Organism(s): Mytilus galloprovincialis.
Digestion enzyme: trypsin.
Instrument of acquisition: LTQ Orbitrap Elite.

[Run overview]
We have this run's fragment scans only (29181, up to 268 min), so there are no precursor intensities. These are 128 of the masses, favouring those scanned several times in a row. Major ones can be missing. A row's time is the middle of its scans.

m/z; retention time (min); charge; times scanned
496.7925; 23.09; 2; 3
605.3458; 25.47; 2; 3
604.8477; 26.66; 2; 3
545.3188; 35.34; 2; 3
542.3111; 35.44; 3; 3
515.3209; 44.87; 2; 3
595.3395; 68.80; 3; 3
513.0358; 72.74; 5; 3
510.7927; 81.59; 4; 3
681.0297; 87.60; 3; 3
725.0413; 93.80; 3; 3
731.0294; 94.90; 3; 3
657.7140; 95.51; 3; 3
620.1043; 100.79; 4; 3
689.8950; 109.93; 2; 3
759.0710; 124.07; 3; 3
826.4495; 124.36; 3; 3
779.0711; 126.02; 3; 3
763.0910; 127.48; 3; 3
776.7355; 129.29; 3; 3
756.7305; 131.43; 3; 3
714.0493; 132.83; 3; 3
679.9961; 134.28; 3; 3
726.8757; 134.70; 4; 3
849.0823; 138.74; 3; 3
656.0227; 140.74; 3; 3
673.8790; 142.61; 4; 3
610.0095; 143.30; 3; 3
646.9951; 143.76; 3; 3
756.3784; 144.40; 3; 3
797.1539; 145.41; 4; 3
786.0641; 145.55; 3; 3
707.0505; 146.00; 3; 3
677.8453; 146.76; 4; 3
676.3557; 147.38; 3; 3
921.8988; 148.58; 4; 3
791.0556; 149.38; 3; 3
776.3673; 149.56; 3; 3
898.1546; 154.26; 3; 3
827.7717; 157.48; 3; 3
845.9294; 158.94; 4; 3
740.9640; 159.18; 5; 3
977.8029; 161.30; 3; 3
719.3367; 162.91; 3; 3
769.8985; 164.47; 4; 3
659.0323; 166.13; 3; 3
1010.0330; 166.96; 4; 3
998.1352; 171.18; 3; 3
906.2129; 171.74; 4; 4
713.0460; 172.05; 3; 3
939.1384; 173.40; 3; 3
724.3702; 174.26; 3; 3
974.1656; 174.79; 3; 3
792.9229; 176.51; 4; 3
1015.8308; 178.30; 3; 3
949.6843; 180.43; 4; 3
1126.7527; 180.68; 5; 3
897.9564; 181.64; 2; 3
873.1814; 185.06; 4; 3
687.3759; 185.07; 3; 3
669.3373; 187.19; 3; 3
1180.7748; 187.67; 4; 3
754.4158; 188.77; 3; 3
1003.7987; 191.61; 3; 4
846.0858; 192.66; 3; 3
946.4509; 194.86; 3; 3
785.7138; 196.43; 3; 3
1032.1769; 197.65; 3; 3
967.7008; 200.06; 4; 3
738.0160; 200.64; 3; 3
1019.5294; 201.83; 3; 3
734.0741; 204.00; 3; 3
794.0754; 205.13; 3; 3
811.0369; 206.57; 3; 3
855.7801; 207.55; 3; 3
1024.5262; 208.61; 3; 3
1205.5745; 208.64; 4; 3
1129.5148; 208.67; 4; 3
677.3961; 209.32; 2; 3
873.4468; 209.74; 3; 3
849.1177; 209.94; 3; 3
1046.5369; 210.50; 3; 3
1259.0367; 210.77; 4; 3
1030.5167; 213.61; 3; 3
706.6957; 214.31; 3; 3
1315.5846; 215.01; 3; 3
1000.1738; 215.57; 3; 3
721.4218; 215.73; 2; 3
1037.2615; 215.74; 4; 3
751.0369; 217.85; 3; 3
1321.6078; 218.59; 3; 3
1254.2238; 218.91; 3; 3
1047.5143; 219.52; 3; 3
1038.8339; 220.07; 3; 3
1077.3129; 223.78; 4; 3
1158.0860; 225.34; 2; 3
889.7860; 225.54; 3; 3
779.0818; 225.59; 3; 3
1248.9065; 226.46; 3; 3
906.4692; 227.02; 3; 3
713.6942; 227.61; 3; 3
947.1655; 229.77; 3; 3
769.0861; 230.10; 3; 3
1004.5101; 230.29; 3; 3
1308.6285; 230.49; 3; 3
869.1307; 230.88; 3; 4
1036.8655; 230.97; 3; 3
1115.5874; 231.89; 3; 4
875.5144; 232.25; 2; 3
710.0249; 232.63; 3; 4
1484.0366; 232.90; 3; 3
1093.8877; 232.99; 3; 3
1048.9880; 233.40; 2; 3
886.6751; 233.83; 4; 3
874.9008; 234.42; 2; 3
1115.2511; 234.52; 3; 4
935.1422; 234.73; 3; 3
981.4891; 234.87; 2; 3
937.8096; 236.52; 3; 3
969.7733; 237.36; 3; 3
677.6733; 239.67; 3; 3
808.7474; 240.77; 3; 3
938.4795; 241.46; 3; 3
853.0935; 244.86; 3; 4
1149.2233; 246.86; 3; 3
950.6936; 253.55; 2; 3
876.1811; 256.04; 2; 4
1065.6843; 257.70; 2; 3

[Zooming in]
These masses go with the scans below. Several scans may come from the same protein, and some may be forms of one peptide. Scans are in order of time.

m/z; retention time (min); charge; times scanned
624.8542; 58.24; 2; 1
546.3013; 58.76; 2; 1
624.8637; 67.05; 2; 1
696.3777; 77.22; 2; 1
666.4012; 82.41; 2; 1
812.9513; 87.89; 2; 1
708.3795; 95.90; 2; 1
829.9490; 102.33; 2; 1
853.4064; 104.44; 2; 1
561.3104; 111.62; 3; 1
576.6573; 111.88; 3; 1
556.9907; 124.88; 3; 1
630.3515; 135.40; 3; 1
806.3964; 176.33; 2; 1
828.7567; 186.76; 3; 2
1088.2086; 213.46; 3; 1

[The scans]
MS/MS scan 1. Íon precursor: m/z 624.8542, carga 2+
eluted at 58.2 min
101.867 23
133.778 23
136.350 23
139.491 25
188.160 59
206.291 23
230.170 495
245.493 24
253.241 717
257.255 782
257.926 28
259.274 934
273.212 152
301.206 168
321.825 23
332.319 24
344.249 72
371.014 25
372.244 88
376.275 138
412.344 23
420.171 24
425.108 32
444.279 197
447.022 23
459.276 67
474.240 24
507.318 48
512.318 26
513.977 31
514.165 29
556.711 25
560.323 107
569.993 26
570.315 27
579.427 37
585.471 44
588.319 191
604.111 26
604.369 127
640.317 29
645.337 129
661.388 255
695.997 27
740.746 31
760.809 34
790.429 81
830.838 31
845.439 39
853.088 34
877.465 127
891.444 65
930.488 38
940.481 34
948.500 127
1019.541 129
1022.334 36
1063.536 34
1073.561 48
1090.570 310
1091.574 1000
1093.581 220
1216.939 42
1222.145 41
Rank 1: (+229.16)-AASEGPMK(+229.16) (confident)
Peak identities: y1 (376.275); y2 (507.318); y3 (604.369); y4 (661.388); y5 (790.429); y6 (877.465); y7 (948.500); b1 (301.206); b2 (372.244); b3 (459.276); b4 (588.319); b5 (645.337); y7-H2O (930.488); a1 (273.212); a2 (344.249); a4 (560.323); tag ion (230.170)

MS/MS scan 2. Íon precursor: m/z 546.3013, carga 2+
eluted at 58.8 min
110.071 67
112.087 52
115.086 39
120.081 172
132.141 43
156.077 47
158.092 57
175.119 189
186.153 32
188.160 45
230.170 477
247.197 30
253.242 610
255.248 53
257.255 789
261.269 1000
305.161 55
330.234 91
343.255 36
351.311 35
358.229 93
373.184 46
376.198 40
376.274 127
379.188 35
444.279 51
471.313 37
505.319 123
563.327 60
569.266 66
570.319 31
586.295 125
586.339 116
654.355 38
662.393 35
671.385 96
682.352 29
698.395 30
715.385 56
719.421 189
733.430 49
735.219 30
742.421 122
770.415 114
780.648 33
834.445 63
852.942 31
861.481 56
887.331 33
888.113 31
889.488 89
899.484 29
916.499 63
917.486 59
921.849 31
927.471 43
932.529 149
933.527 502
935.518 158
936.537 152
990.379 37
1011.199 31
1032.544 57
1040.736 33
Rank 1: RTDGVGLAFR (confident)
Peak identities: y1 (175.119); y5 (563.327); y6 (662.393); y7 (719.421); y8 (834.445); b3 (373.184); b6 (586.295); b8 (770.415); b9 (917.486); y1-NH3 (158.092); y2-NH3 (305.161); y3-NH3 (376.198); b6-NH3 (569.266); b7-NH3 (682.352); a8 (742.421); a9 (889.488); imm. R-NH3 (112.087); imm. F (120.081)

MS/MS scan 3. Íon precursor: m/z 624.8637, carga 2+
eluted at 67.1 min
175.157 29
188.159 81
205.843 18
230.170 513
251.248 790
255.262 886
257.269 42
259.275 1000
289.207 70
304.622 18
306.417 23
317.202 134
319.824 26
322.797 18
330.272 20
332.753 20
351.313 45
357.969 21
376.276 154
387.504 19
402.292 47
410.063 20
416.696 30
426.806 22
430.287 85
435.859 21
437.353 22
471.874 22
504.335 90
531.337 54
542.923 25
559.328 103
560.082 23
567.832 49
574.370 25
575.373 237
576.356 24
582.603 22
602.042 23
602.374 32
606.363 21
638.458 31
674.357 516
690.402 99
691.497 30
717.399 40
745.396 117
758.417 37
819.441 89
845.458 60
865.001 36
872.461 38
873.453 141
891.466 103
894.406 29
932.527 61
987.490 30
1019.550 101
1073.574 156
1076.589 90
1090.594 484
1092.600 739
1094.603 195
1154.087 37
Rank 1: (+229.16)-SLEDAQK(+229.16) (confident)
Peak identities: y1 (376.276); y2 (504.335); y3 (575.373); y4 (690.402); y5 (819.441); y6 (932.527); b1 (317.202); b2 (430.287); b3 (559.328); b4 (674.357); b5 (745.396); b6 (873.453); a1 (289.207); a2 (402.292); a3 (531.337); a5 (717.399); a6 (845.458); tag ion (230.170)

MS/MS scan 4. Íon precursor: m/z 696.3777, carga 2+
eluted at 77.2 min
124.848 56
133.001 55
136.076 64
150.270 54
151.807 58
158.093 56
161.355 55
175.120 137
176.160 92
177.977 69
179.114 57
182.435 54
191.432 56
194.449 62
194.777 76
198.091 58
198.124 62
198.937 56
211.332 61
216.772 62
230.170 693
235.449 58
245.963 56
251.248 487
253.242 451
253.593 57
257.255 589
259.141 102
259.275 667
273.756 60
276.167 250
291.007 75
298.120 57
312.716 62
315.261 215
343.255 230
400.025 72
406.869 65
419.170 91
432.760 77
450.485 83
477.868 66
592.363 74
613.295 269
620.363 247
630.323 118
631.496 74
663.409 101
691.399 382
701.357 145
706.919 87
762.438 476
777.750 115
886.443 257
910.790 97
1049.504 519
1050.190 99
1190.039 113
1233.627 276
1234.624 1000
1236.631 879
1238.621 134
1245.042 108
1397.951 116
Rank 1: (+229.16)-LYNAAPGAETR (confident)
Peak identities: y1 (175.120); y2 (276.167); y6 (630.323); y7 (701.357); y9 (886.443); y10 (1049.504); b1 (343.255); b3 (620.363); b4 (691.399); b5 (762.438); y1-NH3 (158.093); y2-NH3 (259.141); y6-NH3 (613.295); a1 (315.261); a3 (592.363); a4 (663.409); imm. Y (136.076); tag ion (230.170)

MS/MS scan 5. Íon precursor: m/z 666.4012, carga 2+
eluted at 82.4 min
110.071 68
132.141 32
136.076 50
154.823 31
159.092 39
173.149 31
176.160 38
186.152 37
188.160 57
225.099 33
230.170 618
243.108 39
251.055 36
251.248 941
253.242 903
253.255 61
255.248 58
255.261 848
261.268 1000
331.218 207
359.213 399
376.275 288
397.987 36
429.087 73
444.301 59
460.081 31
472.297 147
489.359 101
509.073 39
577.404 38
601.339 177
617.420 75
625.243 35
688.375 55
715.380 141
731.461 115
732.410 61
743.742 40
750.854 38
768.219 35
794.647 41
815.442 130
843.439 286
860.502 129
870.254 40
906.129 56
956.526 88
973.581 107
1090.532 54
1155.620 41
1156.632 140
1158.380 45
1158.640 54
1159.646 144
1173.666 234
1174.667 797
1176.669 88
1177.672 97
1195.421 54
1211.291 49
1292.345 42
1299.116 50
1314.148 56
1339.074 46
Rank 1: (+229.16)-EIENQIK(+229.16) (confident)
Peak identities: y1 (376.275); y2 (489.359); y3 (617.420); y4 (731.461); y5 (860.502); y6 (973.581); b1 (359.213); b2 (472.297); b3 (601.339); b4 (715.380); b5 (843.439); b6 (956.526); a1 (331.218); a2 (444.301); a5 (815.442); tag ion (230.170)

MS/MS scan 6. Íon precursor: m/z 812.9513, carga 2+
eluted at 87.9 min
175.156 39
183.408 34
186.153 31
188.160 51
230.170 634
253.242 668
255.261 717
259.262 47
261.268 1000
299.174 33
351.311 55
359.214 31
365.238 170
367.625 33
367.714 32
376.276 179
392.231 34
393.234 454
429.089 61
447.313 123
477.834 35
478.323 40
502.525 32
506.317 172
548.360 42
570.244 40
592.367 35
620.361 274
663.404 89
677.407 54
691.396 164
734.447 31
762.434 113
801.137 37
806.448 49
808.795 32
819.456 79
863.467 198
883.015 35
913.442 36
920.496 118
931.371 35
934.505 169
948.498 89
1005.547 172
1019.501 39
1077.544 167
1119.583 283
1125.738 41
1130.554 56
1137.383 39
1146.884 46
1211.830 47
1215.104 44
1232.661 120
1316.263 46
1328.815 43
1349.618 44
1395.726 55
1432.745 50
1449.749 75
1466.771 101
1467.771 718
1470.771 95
Rank 1: (+229.16)-YINAAGEETAK(+229.16) (confident)
Peak identities: y1 (376.276); y2 (447.313); y3 (548.360); y4 (677.407); y5 (806.448); y6 (863.467); y7 (934.505); y8 (1005.547); y9 (1119.583); y10 (1232.661); b1 (393.234); b2 (506.317); b3 (620.361); b4 (691.396); b5 (762.434); b6 (819.456); b7 (948.498); b8 (1077.544); a1 (365.238); a2 (478.323); a3 (592.367); a4 (663.404); INA internal (299.174); tag ion (230.170)

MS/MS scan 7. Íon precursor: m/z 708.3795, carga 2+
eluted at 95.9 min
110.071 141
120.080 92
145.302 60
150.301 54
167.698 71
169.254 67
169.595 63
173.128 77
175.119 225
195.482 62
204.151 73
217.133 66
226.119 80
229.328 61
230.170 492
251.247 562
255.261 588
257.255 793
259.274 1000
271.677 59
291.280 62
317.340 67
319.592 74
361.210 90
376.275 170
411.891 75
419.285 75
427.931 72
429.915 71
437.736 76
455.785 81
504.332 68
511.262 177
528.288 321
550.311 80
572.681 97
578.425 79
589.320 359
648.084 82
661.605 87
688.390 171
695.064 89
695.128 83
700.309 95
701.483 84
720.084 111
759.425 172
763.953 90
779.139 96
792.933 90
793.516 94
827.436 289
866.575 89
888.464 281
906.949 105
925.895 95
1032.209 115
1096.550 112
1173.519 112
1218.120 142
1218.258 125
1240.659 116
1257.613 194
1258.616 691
Rank 1: (+229.16)-MIDVAEPQQR (confident)
Peak identities: y1 (175.119); y4 (528.288); y7 (827.436); b1 (361.210); b3 (589.320); b4 (688.390); b5 (759.425); b6 (888.464); y4-NH3 (511.262); b8-NH3 (1096.550); tag ion (230.170)

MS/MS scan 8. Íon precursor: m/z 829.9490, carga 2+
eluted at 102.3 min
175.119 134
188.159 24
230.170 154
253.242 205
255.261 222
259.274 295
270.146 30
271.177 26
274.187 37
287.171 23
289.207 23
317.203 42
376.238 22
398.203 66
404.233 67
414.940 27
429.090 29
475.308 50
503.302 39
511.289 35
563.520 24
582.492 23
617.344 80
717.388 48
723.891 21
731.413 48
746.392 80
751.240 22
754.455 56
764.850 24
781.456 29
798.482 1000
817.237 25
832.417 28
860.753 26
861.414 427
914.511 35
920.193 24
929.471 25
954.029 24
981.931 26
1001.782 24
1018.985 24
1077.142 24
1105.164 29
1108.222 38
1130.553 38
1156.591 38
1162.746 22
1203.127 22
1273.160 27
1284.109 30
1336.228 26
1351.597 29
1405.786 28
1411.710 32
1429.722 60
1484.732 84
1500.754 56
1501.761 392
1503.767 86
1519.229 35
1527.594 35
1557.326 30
Rank 1: (+229.16)-SSVNEDPTAQLIR (confident)
Peak identities: y1 (175.119); y7 (798.482); y10 (1156.591); b1 (317.203); b2 (404.233); b3 (503.302); b4 (617.344); b5 (746.392); b6 (861.414); b9 (1130.553); y2-NH3 (271.177); y7-NH3 (781.456); a1 (289.207); a2 (376.238); a3 (475.308); PTA internal (270.146); PTAQ internal (398.203); PTAQL internal (511.289); tag ion (230.170)

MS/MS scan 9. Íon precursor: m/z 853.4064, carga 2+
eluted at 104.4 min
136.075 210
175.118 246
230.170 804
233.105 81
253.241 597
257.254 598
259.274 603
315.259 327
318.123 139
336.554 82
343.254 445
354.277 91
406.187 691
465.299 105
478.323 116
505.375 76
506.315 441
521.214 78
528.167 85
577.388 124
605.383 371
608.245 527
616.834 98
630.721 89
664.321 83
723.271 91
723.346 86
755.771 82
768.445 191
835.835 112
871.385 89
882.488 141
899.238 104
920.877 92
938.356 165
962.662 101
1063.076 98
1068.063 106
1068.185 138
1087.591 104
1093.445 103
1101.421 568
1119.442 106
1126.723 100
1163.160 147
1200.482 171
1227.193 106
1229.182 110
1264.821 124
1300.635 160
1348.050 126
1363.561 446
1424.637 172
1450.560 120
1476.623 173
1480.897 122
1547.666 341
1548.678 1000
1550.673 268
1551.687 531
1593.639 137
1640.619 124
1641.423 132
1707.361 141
Rank 1: (+229.16)-LYVYNTDSDAC(+57.02)R (confident)
Peak identities: y1 (175.118); y3 (406.187); y4 (521.214); y5 (608.245); y6 (723.271); y8 (938.356); y9 (1101.421); y10 (1200.482); y11 (1363.561); b1 (343.254); b2 (506.315); b3 (605.383); b4 (768.445); b5 (882.488); b9 (1300.635); y2-NH3 (318.123); a1 (315.259); a2 (478.323); a3 (577.388); imm. Y (136.075); tag ion (230.170)

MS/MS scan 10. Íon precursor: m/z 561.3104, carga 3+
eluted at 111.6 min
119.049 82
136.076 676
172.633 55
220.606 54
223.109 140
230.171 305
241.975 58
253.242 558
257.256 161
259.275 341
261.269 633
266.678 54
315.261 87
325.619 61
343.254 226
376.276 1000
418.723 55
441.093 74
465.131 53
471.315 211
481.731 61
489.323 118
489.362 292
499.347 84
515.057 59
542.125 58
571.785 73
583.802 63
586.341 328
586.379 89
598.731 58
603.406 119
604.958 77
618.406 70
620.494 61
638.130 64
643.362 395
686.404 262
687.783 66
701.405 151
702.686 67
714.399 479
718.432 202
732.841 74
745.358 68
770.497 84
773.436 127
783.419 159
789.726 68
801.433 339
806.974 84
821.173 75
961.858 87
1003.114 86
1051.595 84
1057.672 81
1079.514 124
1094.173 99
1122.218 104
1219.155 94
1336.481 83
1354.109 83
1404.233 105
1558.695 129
Rank 1: (+229.16)-LQN(+0.98)GASYDNIK(+229.16) (confident)
Peak identities: y1 (376.276); y2 (489.362); y3 (603.406); y4 (718.432); b1 (343.254); b2 (471.315); b3 (586.341); b4 (643.362); b5 (714.399); b6 (801.433); b8 (1079.514); y3-NH3 (586.379); y4-NH3 (701.405); b6-H2O (783.419); a1 (315.261); a5 (686.404); a6 (773.436); imm. Y (136.076); tag ion (230.171)

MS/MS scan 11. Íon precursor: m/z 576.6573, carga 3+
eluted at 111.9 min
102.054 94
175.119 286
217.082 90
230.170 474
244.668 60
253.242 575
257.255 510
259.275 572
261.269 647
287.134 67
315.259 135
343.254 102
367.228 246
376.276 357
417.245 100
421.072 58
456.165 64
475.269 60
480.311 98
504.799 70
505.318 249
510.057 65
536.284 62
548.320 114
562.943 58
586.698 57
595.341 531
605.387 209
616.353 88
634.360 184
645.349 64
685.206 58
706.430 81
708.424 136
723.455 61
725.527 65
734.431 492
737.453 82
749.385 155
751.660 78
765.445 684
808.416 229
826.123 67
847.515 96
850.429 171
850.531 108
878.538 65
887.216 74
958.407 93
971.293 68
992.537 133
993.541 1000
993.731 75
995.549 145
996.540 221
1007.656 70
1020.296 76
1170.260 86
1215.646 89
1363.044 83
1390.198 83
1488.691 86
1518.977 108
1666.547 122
Rank 1: (+229.16)-HLDLGLTDEEK(+229.16) (confident)
Peak identities: y1 (376.276); y2 (505.318); y3 (634.360); y4 (749.385); y5 (850.429); b1 (367.228); b2 (480.311); b3 (595.341); b4 (708.424); b5 (765.445); y3-H2O (616.353); a5 (737.453); imm. E (102.054); tag ion (230.170)

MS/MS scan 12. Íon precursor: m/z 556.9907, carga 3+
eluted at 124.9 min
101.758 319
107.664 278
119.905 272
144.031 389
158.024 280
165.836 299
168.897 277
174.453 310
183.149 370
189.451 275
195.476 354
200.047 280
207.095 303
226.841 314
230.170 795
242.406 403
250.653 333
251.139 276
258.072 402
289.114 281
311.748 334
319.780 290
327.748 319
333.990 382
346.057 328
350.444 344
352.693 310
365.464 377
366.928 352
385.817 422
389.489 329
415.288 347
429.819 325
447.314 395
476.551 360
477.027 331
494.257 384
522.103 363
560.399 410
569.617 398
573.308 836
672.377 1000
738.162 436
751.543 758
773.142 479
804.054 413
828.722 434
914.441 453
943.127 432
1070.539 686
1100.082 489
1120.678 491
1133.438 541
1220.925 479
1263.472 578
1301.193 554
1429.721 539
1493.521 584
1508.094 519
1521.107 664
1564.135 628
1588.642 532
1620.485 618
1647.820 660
Rank 1: (+229.16)-DVEVPENPIAK(+229.16) (probable)
Peak identities: y2 (447.314); y3 (560.399); b3 (573.308); b4 (672.377); tag ion (230.170)

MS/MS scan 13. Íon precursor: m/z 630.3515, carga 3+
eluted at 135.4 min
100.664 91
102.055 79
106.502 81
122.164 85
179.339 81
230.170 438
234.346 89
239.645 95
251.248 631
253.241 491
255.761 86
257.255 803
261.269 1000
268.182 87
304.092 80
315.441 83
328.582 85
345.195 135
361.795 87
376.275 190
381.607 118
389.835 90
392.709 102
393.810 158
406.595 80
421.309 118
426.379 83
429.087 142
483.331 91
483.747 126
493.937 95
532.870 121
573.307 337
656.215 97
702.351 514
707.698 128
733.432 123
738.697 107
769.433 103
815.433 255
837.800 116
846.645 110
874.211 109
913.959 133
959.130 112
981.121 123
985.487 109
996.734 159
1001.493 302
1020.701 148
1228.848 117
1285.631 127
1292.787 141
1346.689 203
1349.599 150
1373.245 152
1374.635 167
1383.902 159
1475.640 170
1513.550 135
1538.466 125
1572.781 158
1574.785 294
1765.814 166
Rank 1: (+229.16)-DIDELADEINRK(+229.16) (confident)
Peak identities: y1 (376.275); b1 (345.195); b3 (573.307); b4 (702.351); b5 (815.433); b7 (1001.493); imm. E (102.055); tag ion (230.170)

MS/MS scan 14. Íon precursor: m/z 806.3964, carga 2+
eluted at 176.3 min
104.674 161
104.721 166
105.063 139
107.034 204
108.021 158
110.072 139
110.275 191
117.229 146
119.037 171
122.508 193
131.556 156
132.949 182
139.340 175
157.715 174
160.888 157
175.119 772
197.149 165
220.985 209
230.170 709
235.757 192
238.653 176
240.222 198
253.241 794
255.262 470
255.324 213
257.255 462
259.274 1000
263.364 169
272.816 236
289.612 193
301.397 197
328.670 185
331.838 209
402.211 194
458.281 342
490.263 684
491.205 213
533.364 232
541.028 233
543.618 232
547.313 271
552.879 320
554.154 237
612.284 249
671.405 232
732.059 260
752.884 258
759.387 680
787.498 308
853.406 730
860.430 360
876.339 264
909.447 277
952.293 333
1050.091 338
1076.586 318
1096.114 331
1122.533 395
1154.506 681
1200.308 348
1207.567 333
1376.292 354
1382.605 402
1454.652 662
Rank 1: (+229.16)-IDWDTFDSIDR (confident)
Peak identities: y1 (175.119); y4 (490.263); y7 (853.406); y9 (1154.506); b2 (458.281); b4 (759.387); b5 (860.430); b7 (1122.533); tag ion (230.170)

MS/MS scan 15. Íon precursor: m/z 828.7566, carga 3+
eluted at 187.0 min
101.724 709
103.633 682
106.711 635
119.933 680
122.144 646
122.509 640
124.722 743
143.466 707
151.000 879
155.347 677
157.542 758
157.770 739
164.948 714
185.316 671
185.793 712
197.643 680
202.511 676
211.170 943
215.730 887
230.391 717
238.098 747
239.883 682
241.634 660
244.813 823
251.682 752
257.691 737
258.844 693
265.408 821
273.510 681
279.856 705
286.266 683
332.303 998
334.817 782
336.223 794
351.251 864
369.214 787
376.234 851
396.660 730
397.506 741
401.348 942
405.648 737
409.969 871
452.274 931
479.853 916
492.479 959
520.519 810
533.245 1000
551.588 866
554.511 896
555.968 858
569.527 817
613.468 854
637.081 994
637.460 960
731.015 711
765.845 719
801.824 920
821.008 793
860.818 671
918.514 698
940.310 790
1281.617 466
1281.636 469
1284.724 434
Rank 1: none found

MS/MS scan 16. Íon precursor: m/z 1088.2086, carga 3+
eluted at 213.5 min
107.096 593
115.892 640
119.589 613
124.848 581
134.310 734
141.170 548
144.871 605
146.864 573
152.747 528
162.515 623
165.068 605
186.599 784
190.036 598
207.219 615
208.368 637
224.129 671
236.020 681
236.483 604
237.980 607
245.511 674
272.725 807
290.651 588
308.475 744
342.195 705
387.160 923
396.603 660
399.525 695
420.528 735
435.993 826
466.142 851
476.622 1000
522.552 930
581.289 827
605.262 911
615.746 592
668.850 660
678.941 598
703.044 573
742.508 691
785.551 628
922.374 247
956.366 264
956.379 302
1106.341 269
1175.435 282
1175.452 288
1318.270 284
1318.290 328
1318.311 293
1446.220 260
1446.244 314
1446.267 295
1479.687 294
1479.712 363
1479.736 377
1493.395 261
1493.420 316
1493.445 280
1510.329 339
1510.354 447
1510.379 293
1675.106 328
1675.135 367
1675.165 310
Rank 1: not identified

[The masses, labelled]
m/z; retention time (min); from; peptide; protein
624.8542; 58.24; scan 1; (+229.16)-AASEGPMK(+229.16); Glyceraldehyde-3-phosphate dehydrogenase (A0A8B6DZ81)
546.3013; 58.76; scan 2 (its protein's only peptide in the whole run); RTDGVGLAFR; EF-hand domain-containing protein (A0A8B6FSS3) (rests on one peptide)
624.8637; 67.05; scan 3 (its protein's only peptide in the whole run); (+229.16)-SLEDAQK(+229.16); Coiled-coil domain-containing protein 171 (A0A8B6FZ96) (rests on one peptide)
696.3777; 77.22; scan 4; (+229.16)-LYNAAPGAETR; Pumilio RNA-binding family (A0A8B6G0P4)
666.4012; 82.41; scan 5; (+229.16)-EIENQIK(+229.16); EML-like second beta-propeller domain-containing protein (A0A8B6GWZ7)
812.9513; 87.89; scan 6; (+229.16)-YINAAGEETAK(+229.16); Kinesin-like protein 6 (A0A8B6FW02)
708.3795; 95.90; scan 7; (+229.16)-MIDVAEPQQR; Pumilio RNA-binding family (A0A8B6G0P4)
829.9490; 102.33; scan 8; (+229.16)-SSVNEDPTAQLIR; Kinesin-like protein 6 (A0A8B6FW02)
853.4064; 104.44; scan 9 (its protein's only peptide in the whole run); (+229.16)-LYVYNTDSDAC(+57.02)R; PDZ GRASP-type domain-containing protein (A0A8B6BRR1) (rests on one peptide)
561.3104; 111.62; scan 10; (+229.16)-LQN(+0.98)GASYDNIK(+229.16); Glyceraldehyde-3-phosphate dehydrogenase (A0A8B6DZ81)
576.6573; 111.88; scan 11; (+229.16)-HLDLGLTDEEK(+229.16); Carboxylic ester hydrolase (A0A8B6FDR5)
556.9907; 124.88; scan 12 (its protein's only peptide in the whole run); (+229.16)-DVEVPENPIAK(+229.16); Uncharacterized protein (A0A8B6F817) (rests on one peptide)
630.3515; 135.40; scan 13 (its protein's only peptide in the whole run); (+229.16)-DIDELADEINRK(+229.16); Structural maintenance of chromosomes protein (A0A8B6FDQ4) (rests on one peptide)
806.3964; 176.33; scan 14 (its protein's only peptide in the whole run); (+229.16)-IDWDTFDSIDR; Uncharacterized protein (A0A8B6DFE7) (rests on one peptide)
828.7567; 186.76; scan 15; unknown; -
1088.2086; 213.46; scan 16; unknown; -

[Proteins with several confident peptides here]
- Scans 1 and 10: 2 peptides of Glyceraldehyde-3-phosphate dehydrogenase (MGAL_10B004219, A0A8B6DZ81). These scans cover residues 247-257 and 262-269 of its 335 residues.
- Scans 4 and 7: 2 peptides of Pumilio RNA-binding family (MGAL_10B090163, A0A8B6G0P4). These scans cover residues 247-257 and 593-602 of its 652 residues.
- Scans 6 and 8: 2 peptides of Kinesin-like protein 6 (MGAL_10B076304, A0A8B6FW02). These scans cover residues 215-225 and 335-347 of its 1037 residues.